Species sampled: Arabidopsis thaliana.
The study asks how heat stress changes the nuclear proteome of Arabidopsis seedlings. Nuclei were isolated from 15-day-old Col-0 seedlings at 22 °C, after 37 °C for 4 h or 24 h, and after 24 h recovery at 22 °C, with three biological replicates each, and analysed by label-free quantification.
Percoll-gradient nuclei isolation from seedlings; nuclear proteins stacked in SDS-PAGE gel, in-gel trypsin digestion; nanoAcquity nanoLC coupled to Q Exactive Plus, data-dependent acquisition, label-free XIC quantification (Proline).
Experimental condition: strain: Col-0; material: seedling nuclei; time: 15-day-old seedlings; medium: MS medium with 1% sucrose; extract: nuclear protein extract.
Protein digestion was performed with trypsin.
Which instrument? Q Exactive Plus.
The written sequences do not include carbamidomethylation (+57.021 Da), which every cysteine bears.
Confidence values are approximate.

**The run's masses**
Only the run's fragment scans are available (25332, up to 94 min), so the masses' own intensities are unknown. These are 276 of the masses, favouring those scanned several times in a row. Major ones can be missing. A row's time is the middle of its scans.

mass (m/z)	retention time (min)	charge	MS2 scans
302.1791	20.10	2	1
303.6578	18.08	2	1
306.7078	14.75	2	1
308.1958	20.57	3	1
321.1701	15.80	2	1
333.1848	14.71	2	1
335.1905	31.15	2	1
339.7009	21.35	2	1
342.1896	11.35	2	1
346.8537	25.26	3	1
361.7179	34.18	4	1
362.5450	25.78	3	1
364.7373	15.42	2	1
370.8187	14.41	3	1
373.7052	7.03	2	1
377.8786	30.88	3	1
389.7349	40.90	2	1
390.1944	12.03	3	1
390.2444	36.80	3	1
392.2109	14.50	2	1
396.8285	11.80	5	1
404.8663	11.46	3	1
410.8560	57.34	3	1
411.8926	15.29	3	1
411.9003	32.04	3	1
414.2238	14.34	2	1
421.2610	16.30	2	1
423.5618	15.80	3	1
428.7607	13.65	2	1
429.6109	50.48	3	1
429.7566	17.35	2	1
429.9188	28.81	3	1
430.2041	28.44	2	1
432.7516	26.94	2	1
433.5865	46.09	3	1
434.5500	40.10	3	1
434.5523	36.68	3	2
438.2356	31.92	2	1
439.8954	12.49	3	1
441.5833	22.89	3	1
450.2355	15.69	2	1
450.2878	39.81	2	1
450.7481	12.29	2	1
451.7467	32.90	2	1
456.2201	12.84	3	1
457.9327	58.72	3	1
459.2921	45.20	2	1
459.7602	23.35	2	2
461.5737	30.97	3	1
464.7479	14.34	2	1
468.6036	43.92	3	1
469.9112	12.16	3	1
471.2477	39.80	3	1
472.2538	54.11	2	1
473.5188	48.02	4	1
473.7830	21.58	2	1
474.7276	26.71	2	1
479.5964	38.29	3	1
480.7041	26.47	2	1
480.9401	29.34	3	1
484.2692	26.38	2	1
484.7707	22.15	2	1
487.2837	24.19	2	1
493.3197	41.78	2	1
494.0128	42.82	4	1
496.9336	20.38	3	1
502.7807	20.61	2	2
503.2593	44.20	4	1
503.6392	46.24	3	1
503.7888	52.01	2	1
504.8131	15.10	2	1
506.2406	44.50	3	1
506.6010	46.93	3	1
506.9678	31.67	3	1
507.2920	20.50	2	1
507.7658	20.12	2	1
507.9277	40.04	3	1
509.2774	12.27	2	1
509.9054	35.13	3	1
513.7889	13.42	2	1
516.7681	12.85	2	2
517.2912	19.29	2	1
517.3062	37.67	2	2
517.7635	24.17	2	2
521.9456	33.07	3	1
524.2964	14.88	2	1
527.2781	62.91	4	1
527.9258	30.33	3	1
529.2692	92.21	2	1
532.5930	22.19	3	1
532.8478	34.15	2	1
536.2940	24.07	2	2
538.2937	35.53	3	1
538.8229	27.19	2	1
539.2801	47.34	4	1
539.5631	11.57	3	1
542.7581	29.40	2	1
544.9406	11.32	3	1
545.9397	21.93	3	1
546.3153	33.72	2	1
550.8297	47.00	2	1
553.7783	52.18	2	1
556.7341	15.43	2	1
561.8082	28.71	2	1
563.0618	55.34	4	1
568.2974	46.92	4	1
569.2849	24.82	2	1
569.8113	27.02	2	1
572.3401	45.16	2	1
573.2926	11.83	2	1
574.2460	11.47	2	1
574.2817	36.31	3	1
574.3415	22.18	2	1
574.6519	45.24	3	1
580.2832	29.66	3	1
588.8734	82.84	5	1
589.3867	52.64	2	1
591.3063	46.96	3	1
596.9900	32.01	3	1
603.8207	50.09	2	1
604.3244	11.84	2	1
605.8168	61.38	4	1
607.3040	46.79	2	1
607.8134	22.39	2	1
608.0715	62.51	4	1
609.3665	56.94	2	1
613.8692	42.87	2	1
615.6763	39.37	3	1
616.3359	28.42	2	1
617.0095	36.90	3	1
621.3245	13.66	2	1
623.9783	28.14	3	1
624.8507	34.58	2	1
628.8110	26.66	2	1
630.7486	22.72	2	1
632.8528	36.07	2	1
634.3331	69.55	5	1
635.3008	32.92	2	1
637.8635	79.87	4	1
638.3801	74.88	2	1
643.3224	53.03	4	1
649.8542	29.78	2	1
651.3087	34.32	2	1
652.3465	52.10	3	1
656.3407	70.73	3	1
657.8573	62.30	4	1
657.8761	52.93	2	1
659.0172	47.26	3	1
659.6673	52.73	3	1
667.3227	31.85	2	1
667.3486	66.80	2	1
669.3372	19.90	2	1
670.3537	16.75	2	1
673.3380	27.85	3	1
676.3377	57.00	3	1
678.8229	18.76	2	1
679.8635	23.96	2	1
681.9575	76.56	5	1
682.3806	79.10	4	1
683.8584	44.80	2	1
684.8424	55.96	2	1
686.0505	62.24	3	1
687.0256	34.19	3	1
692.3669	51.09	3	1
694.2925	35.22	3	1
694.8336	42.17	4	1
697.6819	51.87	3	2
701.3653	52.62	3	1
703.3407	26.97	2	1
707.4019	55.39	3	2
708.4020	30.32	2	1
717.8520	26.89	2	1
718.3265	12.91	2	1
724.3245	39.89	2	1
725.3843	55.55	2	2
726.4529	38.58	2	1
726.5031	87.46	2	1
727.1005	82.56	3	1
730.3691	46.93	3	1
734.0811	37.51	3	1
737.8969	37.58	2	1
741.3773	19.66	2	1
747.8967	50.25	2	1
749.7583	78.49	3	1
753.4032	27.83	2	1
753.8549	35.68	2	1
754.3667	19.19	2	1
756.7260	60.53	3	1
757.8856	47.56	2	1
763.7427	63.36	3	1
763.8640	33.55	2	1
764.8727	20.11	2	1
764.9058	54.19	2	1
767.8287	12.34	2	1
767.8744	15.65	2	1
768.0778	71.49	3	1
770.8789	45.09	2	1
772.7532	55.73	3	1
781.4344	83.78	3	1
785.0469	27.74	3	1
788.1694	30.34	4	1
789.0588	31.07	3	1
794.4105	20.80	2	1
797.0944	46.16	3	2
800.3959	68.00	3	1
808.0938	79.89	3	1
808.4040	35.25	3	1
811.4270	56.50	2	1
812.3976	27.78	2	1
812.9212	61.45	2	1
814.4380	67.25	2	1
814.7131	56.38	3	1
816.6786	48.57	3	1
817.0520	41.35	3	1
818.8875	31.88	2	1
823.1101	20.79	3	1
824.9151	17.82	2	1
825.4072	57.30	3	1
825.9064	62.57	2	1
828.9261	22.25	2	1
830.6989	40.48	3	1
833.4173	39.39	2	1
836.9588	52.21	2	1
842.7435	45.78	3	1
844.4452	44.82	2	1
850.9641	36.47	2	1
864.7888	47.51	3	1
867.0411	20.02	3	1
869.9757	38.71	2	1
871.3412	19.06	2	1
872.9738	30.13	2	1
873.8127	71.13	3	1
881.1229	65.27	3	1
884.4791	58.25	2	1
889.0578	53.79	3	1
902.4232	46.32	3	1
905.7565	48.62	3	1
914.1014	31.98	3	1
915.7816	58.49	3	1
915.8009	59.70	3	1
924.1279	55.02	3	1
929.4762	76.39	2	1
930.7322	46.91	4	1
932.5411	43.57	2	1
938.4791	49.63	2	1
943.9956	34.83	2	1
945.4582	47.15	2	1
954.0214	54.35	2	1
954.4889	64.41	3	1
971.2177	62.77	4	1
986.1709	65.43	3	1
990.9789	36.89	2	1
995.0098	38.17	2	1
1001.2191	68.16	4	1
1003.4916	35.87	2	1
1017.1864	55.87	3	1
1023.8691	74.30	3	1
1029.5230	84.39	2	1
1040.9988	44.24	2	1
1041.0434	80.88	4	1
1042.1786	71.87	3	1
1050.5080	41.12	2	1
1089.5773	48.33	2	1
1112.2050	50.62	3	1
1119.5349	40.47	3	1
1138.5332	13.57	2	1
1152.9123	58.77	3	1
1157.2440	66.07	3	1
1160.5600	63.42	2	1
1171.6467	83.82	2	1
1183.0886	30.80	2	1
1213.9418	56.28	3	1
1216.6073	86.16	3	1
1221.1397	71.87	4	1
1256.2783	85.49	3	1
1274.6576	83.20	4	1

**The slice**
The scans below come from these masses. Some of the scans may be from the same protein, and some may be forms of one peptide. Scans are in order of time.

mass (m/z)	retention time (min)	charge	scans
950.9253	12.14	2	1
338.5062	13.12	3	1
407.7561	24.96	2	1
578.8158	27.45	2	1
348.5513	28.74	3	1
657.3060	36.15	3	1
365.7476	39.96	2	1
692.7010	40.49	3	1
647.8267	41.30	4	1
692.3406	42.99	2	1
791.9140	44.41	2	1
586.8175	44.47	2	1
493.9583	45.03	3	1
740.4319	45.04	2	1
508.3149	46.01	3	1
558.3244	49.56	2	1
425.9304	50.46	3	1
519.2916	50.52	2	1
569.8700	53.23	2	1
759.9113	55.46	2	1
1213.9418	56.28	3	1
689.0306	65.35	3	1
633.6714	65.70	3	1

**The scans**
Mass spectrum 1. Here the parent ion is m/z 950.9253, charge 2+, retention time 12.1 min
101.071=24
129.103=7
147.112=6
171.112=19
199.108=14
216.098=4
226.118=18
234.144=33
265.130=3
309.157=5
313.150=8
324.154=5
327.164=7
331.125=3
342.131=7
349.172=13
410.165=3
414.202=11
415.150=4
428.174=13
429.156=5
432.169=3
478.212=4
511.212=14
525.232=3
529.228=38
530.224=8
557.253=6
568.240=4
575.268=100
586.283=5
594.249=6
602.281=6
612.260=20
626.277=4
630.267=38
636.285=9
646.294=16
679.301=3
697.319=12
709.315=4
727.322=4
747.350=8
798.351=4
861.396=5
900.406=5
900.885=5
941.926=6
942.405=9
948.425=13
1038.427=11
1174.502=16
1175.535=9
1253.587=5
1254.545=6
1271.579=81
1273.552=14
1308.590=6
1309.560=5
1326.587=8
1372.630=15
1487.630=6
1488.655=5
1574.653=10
Peak identities:
y5: 575.27
y12: 1271.58
b6: 630.27
b5: 529.23
y2: 234.14
imm. Q: 101.07
b6-18: 612.26
a2: 171.11
PQ internal: 226.12
y6: 646.29
y11: 1174.50
y13: 1372.63
b2: 199.11
b5-18: 511.21
y3: 349.17
y9: 948.43
PQSD internal: 428.17
b4: 414.20
y15: 1574.65
y12(2+): 636.29
parent-17(2+): 942.41
y10-18(2+): 530.22
y7: 747.35
b13: 1326.59
PQS internal: 313.15
y1-18: 129.10
PED internal: 342.13
b3: 327.16
a6: 602.28
y5-18: 557.25
y12-17: 1254.55
parent-18(2+): 941.93
y14: 1487.63
b13-18: 1308.59
y1: 147.11
y12-18: 1253.59
b13-17: 1309.56
y17(2+): 900.41
b3-18: 309.16
y8: 861.40
PPE internal: 324.15
y4: 478.21
PQSDTP internal: 626.28
b7: 727.32
QS internal: 216.10
b7-18: 709.32
QSD internal: 331.13
PPESN internal: 525.23
QSDT internal: 432.17
First choice: TPQSDTPPESNTAPEDSK 99%
Protein: Temperature-induced lipocalin-1 (TIL, Q9FGT8)

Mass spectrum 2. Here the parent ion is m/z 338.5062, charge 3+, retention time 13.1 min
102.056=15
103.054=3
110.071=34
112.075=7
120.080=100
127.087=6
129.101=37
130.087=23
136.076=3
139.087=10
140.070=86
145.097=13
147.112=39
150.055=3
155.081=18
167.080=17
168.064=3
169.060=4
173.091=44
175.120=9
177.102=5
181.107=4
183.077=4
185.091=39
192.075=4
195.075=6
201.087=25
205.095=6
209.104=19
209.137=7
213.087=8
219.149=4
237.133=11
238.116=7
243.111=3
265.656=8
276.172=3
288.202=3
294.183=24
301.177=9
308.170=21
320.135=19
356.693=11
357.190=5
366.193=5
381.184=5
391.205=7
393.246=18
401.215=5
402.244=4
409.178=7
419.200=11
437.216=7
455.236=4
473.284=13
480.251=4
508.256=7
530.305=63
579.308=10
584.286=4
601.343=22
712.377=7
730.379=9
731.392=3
Peak identities:
y3-64(2+): 173.09
y1: 147.11
b2(2+): 129.10
y1-17: 130.09
y3: 409.18
y3(2+): 205.10
imm. Y: 136.08
First choice: KKGQYDM(ox)K 55%
Protein: hypothetical protein (At2g40800, A0A178VSL5), if the peptide is right

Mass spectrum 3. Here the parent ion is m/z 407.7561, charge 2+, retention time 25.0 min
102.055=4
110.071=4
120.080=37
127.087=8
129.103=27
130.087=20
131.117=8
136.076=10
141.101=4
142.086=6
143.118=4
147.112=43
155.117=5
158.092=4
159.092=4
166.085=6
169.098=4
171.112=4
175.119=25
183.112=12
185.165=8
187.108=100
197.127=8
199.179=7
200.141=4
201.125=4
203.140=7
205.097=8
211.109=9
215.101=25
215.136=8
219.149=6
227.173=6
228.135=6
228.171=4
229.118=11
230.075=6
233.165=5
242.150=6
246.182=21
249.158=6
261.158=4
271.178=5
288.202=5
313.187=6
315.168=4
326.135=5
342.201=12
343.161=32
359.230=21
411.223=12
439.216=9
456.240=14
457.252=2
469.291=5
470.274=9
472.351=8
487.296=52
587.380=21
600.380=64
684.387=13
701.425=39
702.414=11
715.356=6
Peak identities:
y1: 147.11
y6: 701.43
b3: 343.16
y1-18: 129.10
y2: 246.18
y5: 587.38
y1-17: 130.09
b4: 456.24
y6-17: 684.39
DLL internal: 342.20
b4-17: 439.22
b2-17: 211.11
y4: 472.35
b2: 228.14
b3-17: 326.14
a3: 315.17
a2: 200.14
y2-18: 228.17
First choice: LNDLLVK 90%

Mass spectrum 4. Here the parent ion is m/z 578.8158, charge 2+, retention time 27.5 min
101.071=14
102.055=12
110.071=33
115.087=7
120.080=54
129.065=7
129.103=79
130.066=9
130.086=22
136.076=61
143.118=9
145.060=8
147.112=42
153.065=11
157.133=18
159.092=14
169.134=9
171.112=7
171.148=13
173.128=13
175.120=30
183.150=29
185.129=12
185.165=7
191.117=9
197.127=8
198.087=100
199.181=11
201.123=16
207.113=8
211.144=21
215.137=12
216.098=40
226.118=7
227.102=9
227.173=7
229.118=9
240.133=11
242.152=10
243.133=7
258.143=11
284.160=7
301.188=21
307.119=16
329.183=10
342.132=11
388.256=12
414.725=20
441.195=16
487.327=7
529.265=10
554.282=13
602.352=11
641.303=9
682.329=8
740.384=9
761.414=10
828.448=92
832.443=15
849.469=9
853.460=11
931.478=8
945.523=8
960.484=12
Peak identities:
b3-18: 198.09
y7: 828.45
y1-18: 129.10
y1: 147.11
b3: 216.10
y1-17: 130.09
a4: 301.19
y7(2+): 414.73
imm. Q: 101.07
PEDVL internal: 554.28
y3: 388.26
imm. E: 102.06
y2-17: 258.14
PED internal: 342.13
y5: 602.35
b4: 329.18
b2: 145.06
y4: 487.33
First choice: GSALPEDVLQK 99%
Protein: U4/U6 small nuclear ribonucleoprotein Prp31 homolog (PRP31, Q8RXN6)

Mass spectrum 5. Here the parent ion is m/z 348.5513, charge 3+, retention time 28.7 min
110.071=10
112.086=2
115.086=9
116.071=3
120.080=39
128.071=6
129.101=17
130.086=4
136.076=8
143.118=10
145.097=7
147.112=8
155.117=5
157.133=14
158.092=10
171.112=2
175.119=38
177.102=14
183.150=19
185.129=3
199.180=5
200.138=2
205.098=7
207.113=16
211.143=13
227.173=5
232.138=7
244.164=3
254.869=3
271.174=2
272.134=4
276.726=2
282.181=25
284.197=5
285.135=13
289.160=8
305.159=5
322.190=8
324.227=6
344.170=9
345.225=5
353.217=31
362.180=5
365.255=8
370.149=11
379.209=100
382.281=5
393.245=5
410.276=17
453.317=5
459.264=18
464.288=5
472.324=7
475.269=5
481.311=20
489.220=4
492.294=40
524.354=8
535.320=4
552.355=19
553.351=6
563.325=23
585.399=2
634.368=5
Peak identities:
y3: 379.21
y4: 492.29
imm. F: 120.08
y1: 175.12
b8-17(2+): 353.22
API internal: 282.18
y5: 563.33
b5: 481.31
b6: 552.36
PI-28 internal: 183.15
b4: 410.28
GF-28 internal: 177.10
IA-28 internal: 157.13
PI internal: 211.14
y1-17: 158.09
LG-28 internal: 143.12
y2: 322.19
a6: 524.35
GF internal: 205.10
b5-17: 464.29
a4: 382.28
a5: 453.32
b4-17: 393.25
y6: 634.37
y2-17: 305.16
y3-17: 362.18
y4-17: 475.27
b6-17: 535.32
IA internal: 185.13
imm. R-17: 112.09
LG internal: 171.11
b2: 200.14
First choice: KAPIAALGFR 99%
Protein: hypothetical protein (AT9943_LOCUS1748, A0A7G2DUN1)

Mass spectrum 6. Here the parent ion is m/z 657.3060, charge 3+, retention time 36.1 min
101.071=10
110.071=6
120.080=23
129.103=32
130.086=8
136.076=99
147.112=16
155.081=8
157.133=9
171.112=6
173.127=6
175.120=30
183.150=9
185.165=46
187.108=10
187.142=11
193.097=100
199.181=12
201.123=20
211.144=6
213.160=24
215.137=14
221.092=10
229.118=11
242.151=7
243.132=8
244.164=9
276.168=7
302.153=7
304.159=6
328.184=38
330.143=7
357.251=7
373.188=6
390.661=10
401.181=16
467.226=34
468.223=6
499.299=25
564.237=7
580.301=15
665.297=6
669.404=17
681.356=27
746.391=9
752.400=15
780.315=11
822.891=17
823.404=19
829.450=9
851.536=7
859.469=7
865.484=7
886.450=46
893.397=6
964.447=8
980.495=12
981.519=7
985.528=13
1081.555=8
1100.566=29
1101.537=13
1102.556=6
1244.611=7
Peak identities: -
First choice: none found

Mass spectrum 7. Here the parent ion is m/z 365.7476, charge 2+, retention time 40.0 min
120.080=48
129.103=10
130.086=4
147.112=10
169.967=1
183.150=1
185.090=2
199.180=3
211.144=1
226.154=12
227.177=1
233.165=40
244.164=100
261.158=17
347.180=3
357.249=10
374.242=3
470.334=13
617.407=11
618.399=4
Peak identities: -
First choice: unknown

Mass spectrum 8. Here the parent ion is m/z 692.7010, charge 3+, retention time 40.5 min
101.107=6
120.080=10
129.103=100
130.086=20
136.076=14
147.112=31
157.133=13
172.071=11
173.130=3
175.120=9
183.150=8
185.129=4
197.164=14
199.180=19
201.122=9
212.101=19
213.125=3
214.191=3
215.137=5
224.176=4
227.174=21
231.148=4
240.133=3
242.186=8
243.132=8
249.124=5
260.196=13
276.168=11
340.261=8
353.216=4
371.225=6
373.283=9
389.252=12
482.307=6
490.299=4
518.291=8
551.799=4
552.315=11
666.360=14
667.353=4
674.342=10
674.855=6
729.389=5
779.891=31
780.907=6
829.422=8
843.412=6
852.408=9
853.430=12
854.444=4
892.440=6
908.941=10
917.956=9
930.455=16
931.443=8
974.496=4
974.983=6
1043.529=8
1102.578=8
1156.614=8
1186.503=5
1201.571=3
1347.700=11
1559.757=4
Peak identities:
y1-18: 129.10
y1: 147.11
y13(2+): 779.89
y1-17: 130.09
y2: 260.20
y14(2+): 853.43
y11: 1347.70
imm. F: 120.08
y11(2+): 674.34
b15(2+): 908.94
y3: 373.28
b14(2+): 852.41
y15(2+): 917.96
b2: 242.19
b4: 518.29
b14-18(2+): 843.41
b3: 371.23
a1: 101.11
b6: 729.39
y16(2+): 974.50
b3-18: 353.22
b2-18: 224.18
a4: 490.30
a2: 214.19
First choice: KIEFPNPNEESRFDILK 99%
Protein: 26S proteasome regulatory subunit 8 homolog A (RPT6A, Q9C5U3) (or a close relative)
Probable co-eluting peptide: LILISSNCPPLR/2 at m/z 691.90, with y1 175.12, b2 227.17, b3 340.26, y4 482.31, y9 1043.53, y10 1156.61

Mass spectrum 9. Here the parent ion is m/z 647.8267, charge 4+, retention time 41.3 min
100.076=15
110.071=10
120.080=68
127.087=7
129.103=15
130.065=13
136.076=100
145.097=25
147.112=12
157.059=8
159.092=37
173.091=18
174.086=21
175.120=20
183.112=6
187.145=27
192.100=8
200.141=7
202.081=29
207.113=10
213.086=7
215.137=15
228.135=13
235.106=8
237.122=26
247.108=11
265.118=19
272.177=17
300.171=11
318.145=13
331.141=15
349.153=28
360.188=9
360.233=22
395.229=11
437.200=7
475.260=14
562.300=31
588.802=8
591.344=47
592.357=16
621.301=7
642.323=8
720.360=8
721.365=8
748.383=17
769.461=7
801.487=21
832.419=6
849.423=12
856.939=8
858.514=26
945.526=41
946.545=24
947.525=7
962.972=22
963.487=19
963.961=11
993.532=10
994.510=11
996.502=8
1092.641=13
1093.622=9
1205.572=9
Peak identities:
imm. Y: 136.08
y4(3+): 159.09
y5: 562.30
a2: 145.10
y3: 360.23
y17(2+): 962.97
y1: 175.12
b2: 173.09
y6: 748.38
y4: 475.26
b3-18: 318.15
y7: 849.42
imm. H: 110.07
y10: 1205.57
y12(2+): 721.37
y15(2+): 856.94
y17(3+): 642.32
PDGTIH internal: 621.30
b4: 437.20
First choice: ATYTLNPDGTIHVLNETWSN(deam)GKR 98%
Protein: Temperature-induced lipocalin-1 (TIL, Q9FGT8)

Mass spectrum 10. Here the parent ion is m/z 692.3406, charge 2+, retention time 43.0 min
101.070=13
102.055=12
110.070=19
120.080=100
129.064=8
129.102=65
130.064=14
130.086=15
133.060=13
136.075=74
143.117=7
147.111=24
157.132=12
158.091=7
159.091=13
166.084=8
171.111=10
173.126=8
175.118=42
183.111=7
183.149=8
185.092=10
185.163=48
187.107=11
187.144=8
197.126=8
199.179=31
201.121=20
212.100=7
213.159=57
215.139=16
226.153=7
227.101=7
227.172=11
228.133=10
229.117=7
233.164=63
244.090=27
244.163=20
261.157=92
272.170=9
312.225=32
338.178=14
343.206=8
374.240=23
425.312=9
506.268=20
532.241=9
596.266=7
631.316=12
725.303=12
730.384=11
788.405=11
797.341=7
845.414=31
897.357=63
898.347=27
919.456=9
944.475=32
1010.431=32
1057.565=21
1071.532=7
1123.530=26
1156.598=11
Peak identities:
imm. F: 120.08
b2: 261.16
imm. Y: 136.08
a2: 233.16
y7: 897.36
y1: 175.12
y8: 1010.43
LI-28 internal: 199.18
y9: 1123.53
b3: 374.24
y2: 338.18
y5: 725.30
imm. E: 102.06
LI internal: 227.17
b7: 788.41
IG internal: 171.11
IG-28 internal: 143.12
y4: 596.27
y1-17: 158.09
First choice: LFLIGDEEEYR 99%
Protein: hypothetical protein (At2g40800, A0A178VSL5)

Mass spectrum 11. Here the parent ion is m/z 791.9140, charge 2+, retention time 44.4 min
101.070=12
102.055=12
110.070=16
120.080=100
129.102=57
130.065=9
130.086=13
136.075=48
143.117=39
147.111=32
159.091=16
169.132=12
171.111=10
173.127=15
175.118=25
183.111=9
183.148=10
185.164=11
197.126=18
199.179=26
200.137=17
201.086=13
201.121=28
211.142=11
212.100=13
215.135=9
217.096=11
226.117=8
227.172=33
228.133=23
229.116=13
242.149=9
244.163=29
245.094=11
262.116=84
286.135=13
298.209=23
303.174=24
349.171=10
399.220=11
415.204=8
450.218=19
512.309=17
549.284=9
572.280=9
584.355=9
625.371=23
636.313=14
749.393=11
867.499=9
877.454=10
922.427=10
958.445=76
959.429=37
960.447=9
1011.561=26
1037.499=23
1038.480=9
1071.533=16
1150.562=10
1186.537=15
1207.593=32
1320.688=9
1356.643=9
Peak identities:
y9: 958.45
b2: 227.17
b10: 1011.56
a2: 199.18
y1: 175.12
y2: 303.17
b3: 298.21
b5: 512.31
y10: 1071.53
y11: 1186.54
imm. Q: 101.07
LAVD internal: 399.22
y5: 572.28
y13: 1356.64
First choice: LLAVDIPMASGPDQR 99%
Protein: hypothetical protein (At2g40800, A0A178VSL5)

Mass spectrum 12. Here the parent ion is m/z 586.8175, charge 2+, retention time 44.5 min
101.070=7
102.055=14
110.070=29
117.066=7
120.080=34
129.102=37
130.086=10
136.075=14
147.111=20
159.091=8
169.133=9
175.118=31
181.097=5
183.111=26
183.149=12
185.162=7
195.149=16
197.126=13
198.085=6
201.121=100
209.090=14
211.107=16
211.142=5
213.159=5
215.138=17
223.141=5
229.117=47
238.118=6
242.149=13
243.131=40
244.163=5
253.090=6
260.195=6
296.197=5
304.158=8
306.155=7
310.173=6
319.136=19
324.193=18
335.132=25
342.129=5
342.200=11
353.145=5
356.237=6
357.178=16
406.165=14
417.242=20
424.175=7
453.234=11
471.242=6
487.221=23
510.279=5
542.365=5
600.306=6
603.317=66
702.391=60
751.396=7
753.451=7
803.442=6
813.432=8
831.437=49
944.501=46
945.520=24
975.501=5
Peak identities:
a2: 201.12
y4: 603.32
y5: 702.39
y6: 831.44
b2: 229.12
y7: 944.50
LE internal: 243.13
y1: 175.12
y3: 417.24
b3-18: 324.19
LE-28 internal: 215.14
b2-18: 211.11
a1: 102.06
b4-18: 453.23
b3: 342.20
y2: 304.16
imm. W: 159.09
y6-18: 813.43
VL-28 internal: 185.16
b4: 471.24
VL internal: 213.16
First choice: EVLEVWLER 99%
Protein: Red chlorophyll catabolite reductase, chloroplastic (RCCR, Q8LDU4)

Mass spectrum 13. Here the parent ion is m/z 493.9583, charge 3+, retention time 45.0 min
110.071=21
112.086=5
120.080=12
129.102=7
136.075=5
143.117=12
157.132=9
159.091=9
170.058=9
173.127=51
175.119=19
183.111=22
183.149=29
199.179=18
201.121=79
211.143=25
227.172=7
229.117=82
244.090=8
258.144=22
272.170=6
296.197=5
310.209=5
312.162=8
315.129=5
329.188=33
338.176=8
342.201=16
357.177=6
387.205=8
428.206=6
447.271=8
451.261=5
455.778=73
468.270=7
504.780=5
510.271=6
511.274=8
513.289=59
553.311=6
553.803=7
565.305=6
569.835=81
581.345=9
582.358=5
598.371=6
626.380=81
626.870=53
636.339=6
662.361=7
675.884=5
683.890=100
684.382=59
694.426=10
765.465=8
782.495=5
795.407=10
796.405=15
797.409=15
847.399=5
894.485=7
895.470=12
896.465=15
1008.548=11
Peak identities:
y12(2+): 683.89
b2: 229.12
y11(2+): 626.38
y10(2+): 569.84
a2: 201.12
y8(2+): 455.78
y9(2+): 513.29
y3: 329.19
y1: 175.12
IL-28 internal: 199.18
b3: 342.20
y9-17: 1008.55
y6-17: 694.43
y5-17: 581.35
y8-17(2+): 447.27
y7-17: 765.47
DQ internal: 244.09
y3-17: 312.16
y4-17: 468.27
IL internal: 227.17
LDQ internal: 357.18
y5: 598.37
y7: 782.50
imm. R-17: 112.09
DQA internal: 315.13
y9-17(2+): 504.78
First choice: IDILDQALLRPGR 99%
Protein: 26S proteasome regulatory subunit 8 homolog A (RPT6A, Q9C5U3) (or a close relative)

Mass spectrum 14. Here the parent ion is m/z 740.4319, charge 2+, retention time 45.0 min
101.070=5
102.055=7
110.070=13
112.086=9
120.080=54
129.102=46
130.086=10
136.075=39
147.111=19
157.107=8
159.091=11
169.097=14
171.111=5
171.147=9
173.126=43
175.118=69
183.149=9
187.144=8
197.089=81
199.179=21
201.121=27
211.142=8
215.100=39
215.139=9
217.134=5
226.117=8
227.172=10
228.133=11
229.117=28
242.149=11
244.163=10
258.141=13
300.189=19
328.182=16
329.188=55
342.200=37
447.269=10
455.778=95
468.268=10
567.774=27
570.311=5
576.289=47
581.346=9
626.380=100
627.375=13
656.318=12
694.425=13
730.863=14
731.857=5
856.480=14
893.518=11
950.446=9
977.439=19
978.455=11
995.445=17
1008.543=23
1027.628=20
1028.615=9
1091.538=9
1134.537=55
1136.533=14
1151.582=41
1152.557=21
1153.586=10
The same neutral mass as scan 13, in a different charge state and at about the same time. The peaks in common include scan 13's b2, b3, y1, y3, y8(2+) and y11(2+).
Peak identities:
y11(2+): 626.38
y8(2+): 455.78
y1: 175.12
y3: 329.19
b3: 342.20
b2: 229.12
a2: 201.12
y9-17: 1008.54
y6-17: 694.43
y8-17: 893.52
y4-17: 468.27
y8-17(2+): 447.27
imm. R-17: 112.09
y5-17: 581.35
y1-18: 157.11
imm. Q: 101.07
b5: 570.31
First choice: IDILDQALLRPGR 90%
Protein: 26S proteasome regulatory subunit 8 homolog A (RPT6A, Q9C5U3) (or a close relative)

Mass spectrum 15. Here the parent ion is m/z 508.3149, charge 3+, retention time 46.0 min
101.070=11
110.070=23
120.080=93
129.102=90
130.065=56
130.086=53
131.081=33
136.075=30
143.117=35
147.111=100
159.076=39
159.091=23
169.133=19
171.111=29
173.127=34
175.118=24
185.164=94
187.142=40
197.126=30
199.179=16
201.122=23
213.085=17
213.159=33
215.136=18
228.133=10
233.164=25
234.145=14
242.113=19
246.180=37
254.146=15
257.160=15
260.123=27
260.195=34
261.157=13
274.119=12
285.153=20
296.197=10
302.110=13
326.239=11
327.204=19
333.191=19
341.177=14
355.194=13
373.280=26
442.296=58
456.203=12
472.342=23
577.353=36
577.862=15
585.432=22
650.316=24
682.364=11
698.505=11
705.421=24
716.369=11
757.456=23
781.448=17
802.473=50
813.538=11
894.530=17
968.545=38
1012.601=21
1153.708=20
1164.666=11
Peak identities:
y1: 147.11
y1-18: 129.10
y4: 442.30
y1-17: 130.09
y2: 246.18
a2: 143.12
y3(2+): 173.13
b2: 171.11
y14(2+): 705.42
y9: 1012.60
b4: 285.15
a4: 257.16
b3: 228.13
PVV internal: 296.20
First choice: IGGGLISVLRDPVVK 99%
Protein: hypothetical protein (At2g40800, A0A178VSL5)

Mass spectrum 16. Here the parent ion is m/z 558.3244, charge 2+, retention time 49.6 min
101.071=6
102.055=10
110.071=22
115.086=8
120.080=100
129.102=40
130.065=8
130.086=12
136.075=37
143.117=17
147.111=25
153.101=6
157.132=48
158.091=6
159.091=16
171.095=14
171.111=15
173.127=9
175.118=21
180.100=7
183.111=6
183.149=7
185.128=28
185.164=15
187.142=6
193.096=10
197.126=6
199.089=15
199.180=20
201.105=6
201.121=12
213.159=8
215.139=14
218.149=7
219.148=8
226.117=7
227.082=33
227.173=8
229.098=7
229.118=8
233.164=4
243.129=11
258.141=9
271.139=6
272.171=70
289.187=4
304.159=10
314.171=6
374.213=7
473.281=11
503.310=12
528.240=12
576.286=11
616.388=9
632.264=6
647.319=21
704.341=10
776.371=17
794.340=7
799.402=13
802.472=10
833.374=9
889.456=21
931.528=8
Peak identities:
a2: 157.13
y1-18: 129.10
b2: 185.13
y1: 147.11
imm. W: 159.09
y5: 503.31
y2-17: 201.12
y1-17: 130.09
imm. E: 102.06
y7: 802.47
y8: 931.53
y2: 218.15
b3: 314.17
y3: 289.19
First choice: ALEWLTLAAK 99%
Protein: ERAD-associated E3 ubiquitin-protein ligase component HRD3A (HRD3A, Q9LM25)

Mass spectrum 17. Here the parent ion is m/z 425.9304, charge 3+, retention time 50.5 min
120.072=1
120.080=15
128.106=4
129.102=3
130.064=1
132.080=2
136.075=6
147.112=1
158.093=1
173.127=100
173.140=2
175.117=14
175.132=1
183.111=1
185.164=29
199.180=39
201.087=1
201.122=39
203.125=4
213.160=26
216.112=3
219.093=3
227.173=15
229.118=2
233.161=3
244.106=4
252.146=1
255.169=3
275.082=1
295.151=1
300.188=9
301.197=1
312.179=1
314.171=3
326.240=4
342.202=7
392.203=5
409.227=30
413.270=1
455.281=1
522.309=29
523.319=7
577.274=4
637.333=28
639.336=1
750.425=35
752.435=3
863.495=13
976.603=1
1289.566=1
Peak identities:
a2: 173.13
b2: 201.12
LI-28 internal: 199.18
y6: 750.43
y3: 409.23
LV-28 internal: 185.16
y4: 522.31
y5: 637.33
LV internal: 213.16
LI internal: 227.17
y1: 175.12
y7: 863.50
b3: 300.19
y3-17: 392.20
LVL internal: 326.24
LD internal: 229.12
LILD internal: 455.28
y2-17: 295.15
y2: 312.18
y8: 976.60
b4: 413.27
b2-18: 183.11
y1-17: 158.09
First choice: SLVLILDLPHR 99%
Protein: Red chlorophyll catabolite reductase, chloroplastic (RCCR, Q8LDU4)

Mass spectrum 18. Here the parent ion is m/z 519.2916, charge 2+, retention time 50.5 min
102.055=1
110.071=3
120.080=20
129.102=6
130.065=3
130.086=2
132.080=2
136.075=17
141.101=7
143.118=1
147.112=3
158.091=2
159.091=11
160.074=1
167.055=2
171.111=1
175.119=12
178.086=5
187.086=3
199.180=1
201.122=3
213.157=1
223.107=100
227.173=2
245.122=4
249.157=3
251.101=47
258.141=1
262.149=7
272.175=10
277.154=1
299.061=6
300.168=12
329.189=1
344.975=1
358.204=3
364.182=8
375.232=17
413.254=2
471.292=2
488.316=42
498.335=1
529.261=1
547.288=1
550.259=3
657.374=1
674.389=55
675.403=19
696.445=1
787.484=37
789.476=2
Peak identities:
a2: 223.11
y5: 674.39
b2: 251.10
y4: 488.32
y6: 787.48
y3: 375.23
imm. Y: 136.08
y1: 175.12
LW internal: 300.17
imm. W: 159.09
LW-28 internal: 272.18
b3: 364.18
y2: 262.15
y2-17: 245.12
y3-17: 358.20
YL-28 internal: 249.16
b4: 550.26
LS internal: 201.12
LWI internal: 413.25
y1-17: 158.09
y4-17: 471.29
IL internal: 227.17
IL-28 internal: 199.18
y5-17: 657.37
y5-17(2+): 329.19
YL internal: 277.15
First choice: SYLWILSR 99%
Protein: Temperature-induced lipocalin-1 (TIL, Q9FGT8)

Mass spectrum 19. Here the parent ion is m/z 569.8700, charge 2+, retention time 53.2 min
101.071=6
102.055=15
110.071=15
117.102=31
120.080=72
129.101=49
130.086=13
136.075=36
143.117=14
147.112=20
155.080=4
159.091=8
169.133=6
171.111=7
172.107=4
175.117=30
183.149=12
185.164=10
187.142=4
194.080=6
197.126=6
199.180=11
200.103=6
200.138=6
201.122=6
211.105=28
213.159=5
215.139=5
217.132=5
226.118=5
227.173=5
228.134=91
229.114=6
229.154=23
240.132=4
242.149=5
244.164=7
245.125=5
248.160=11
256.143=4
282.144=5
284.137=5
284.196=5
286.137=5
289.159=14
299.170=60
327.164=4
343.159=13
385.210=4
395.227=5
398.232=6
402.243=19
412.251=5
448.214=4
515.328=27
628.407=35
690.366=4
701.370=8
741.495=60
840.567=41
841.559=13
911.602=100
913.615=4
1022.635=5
Peak identities:
y9: 911.60
b2: 228.13
b3: 299.17
y7: 741.50
y8: 840.57
y6: 628.41
y1: 175.12
b2-17: 211.11
y5: 515.33
y4: 402.24
AV-28 internal: 143.12
y3: 289.16
LL-28 internal: 199.18
VL-28 internal: 185.16
AV internal: 171.11
b4: 398.23
a2: 200.14
imm. Q: 101.07
QA internal: 200.10
y10-17: 1022.64
AVL internal: 284.20
LL internal: 227.17
b3-17: 282.14
VL internal: 213.16
QAVL internal: 412.25
y4-17: 385.21
QA-28 internal: 172.11
First choice: VQAVLLLLGGR 99%
Protein: GATA transcription factor 28 (GATA28, Q8H1G0) (or a close relative)

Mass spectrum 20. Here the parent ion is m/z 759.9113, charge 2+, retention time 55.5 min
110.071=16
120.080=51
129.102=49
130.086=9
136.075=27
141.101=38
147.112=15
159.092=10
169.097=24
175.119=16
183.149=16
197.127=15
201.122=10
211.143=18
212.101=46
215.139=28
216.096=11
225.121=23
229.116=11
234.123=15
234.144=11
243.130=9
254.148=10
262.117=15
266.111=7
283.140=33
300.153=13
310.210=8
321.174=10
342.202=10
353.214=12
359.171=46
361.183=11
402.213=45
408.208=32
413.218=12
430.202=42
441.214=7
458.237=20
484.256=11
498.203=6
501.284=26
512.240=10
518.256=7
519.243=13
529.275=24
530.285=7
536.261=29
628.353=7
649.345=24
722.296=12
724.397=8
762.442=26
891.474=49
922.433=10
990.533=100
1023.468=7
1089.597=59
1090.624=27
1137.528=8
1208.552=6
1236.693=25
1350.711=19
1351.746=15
Peak identities:
y9: 990.53
y10: 1089.60
imm. F: 120.08
y8: 891.47
y1-18: 129.10
PNF internal: 359.17
PN internal: 212.10
a4: 402.21
b4: 430.20
a2: 141.10
b3: 283.14
y4: 408.21
y5: 536.26
EL-28 internal: 215.14
y7: 762.44
y11: 1236.69
y6: 649.35
b5: 529.28
b2: 169.10
EL-18 internal: 225.12
PNFV internal: 458.24
y12: 1350.71
y1: 147.11
NF internal: 262.12
NF-28 internal: 234.12
y5-17: 519.24
VE internal: 229.12
NFV internal: 361.18
y2: 234.14
QS internal: 216.10
VE-28 internal: 201.12
VEL internal: 342.20
y3: 321.17
b5-17: 512.24
EL internal: 243.13
y1-17: 130.09
y13(2+): 724.40
y5-18: 518.26
b3-17: 266.11
b6: 628.35
First choice: APNFVVELIQSSSK 99%
Protein: Red chlorophyll catabolite reductase, chloroplastic (RCCR, Q8LDU4)

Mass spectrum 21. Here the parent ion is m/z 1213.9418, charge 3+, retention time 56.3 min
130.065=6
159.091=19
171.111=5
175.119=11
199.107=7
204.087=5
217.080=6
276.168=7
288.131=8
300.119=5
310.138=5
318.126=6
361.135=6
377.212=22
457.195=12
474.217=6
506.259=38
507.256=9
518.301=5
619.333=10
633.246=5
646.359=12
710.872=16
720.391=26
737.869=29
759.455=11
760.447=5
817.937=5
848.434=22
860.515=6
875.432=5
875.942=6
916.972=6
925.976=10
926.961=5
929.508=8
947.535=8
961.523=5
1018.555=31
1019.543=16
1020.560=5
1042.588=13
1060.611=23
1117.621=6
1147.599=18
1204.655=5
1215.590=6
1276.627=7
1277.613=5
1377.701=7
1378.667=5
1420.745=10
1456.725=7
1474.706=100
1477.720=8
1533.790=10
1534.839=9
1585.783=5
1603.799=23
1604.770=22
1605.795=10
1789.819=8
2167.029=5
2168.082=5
Peak identities:
y4: 506.26
y9: 1018.56
y13(2+): 737.87
y6: 720.39
b10: 1060.61
y14: 1603.80
y3: 377.21
y7: 848.43
imm. W: 159.09
y10: 1147.60
b14(2+): 710.87
b10-18: 1042.59
b6: 646.36
y1: 175.12
b7: 759.46
b14: 1420.75
y5: 619.33
b18(2+): 925.98
b9: 947.54
TW internal: 288.13
b9-18: 929.51
y11: 1276.63
y12: 1377.70
y2: 276.17
y13-18: 1456.73
PT internal: 199.11
TDT internal: 318.13
b8: 860.52
GSTD internal: 361.14
b18-18(2+): 916.97
TD internal: 217.08
b11: 1117.62
b12: 1204.66
y14-18: 1585.78
y8: 961.52
TDT-18 internal: 300.12
b5: 518.30
b16(2+): 817.94
GL internal: 171.11
First choice: IPGLHQITSIGSTDITDTWEPTEEGLQTIETTR 99%
Protein: hypothetical protein (AT9943_LOCUS1748, A0A7G2DUN1)

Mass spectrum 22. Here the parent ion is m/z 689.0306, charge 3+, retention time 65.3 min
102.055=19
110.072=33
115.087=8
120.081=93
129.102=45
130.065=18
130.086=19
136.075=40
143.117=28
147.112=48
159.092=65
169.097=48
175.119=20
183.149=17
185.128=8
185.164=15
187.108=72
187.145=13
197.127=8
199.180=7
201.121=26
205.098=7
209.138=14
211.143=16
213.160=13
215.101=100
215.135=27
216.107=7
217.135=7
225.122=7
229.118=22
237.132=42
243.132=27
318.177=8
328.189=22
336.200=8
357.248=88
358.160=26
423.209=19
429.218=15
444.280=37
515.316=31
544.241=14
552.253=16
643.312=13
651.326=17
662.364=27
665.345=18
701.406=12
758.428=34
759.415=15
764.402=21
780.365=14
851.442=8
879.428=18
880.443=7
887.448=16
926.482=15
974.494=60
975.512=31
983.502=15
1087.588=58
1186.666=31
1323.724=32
Peak identities:
b2: 215.10
y3: 357.25
a2: 187.11
imm. W: 159.09
y9: 974.49
y10: 1087.59
y1: 147.11
y1-18: 129.10
y4: 444.28
y7: 758.43
imm. H: 110.07
y12: 1323.72
y5: 515.32
y11: 1186.67
LE internal: 243.13
y12(2+): 662.36
DLE internal: 358.16
b3: 328.19
DL internal: 229.12
y1-17: 130.09
imm. E: 102.06
b7: 879.43
PL-28 internal: 183.15
PL internal: 211.14
y8: 887.45
EWVH internal: 552.25
y17(2+): 983.50
VL-28 internal: 185.16
DLEW internal: 544.24
b5: 643.31
VL internal: 213.16
y6: 701.41
a7: 851.44
VHV internal: 336.20
LE-18 internal: 225.12
First choice: VDLEWVHVLSEGWASPLK 99%
Protein: ATP sulfurylase 4, chloroplastic (APS4, Q9S7D8)

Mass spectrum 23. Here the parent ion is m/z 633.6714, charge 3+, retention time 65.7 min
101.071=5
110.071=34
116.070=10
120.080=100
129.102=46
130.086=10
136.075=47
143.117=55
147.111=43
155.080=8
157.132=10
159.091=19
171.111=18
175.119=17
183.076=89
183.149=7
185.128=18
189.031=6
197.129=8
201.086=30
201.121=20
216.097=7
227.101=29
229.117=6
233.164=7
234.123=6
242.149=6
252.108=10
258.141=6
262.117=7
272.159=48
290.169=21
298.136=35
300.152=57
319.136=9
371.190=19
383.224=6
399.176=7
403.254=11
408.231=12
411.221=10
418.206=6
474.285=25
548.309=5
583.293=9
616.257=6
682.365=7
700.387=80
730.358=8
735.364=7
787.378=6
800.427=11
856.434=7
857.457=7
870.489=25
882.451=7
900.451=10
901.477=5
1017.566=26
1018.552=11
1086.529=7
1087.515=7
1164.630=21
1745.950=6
Peak identities: -
First choice: no confident match

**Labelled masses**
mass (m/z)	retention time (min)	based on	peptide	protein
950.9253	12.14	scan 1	TPQSDTPPESNTAPEDSK	TIL
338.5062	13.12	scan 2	KKGQYDM(ox)K (uncertain)	hypothetical protein (A0A178VSL5), if the peptide is right
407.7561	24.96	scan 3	LNDLLVK	-
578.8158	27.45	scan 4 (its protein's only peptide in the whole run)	GSALPEDVLQK	PRP31 (rests on one peptide)
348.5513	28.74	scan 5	KAPIAALGFR	hypothetical protein (A0A7G2DUN1)
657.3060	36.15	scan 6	no label	-
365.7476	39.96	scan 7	no label	-
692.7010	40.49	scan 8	KIEFPNPNEESRFDILK	RPT6A (or a close relative)
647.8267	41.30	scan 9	ATYTLNPDGTIHVLNETWSN(deam)GKR	TIL
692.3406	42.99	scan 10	LFLIGDEEEYR	hypothetical protein (A0A178VSL5)
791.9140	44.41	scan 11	LLAVDIPMASGPDQR	hypothetical protein (A0A178VSL5)
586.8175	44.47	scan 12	EVLEVWLER	RCCR
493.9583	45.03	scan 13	IDILDQALLRPGR	RPT6A (or a close relative)
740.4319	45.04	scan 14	IDILDQALLRPGR	RPT6A (or a close relative)
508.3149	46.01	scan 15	IGGGLISVLRDPVVK	hypothetical protein (A0A178VSL5)
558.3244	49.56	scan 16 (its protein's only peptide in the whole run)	ALEWLTLAAK	HRD3A (rests on one peptide)
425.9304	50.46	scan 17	SLVLILDLPHR	RCCR
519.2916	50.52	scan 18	SYLWILSR	TIL
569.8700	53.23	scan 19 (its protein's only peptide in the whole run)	VQAVLLLLGGR	GATA28 (or a close relative) (rests on one peptide)
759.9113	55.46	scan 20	APNFVVELIQSSSK	RCCR
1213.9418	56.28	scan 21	IPGLHQITSIGSTDITDTWEPTEEGLQTIETTR	hypothetical protein (A0A7G2DUN1)
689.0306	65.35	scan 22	VDLEWVHVLSEGWASPLK	APS4
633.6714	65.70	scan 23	no label	-

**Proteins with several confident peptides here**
- Scans 1, 9 and 18: 3 peptides of Temperature-induced lipocalin-1 (TIL, Q9FGT8). These scans cover residues 42-64, 122-129 and 158-175 of its 186 residues.
- Scans 5 and 21: 2 peptides of hypothetical protein (AT9943_LOCUS1748, A0A7G2DUN1). These scans cover residues 19-51 and 568-577 of its 787 residues.
- Scans 8, 13 and 14: 2 peptides of 26S proteasome regulatory subunit 8 homolog A (RPT6A, Q9C5U3). These scans cover residues 311-323 and 327-343 of its 419 residues. Each could also come from a close relative.
- Scans 10, 11 and 15: 3 peptides of hypothetical protein (At2g40800, A0A178VSL5). These scans cover residues 294-334 of its 377 residues. Scan 2 may belong here too.
- Scans 12, 17 and 20: 3 peptides of Red chlorophyll catabolite reductase, chloroplastic (RCCR, Q8LDU4). These scans cover residues 148-172 and 249-257 of its 319 residues.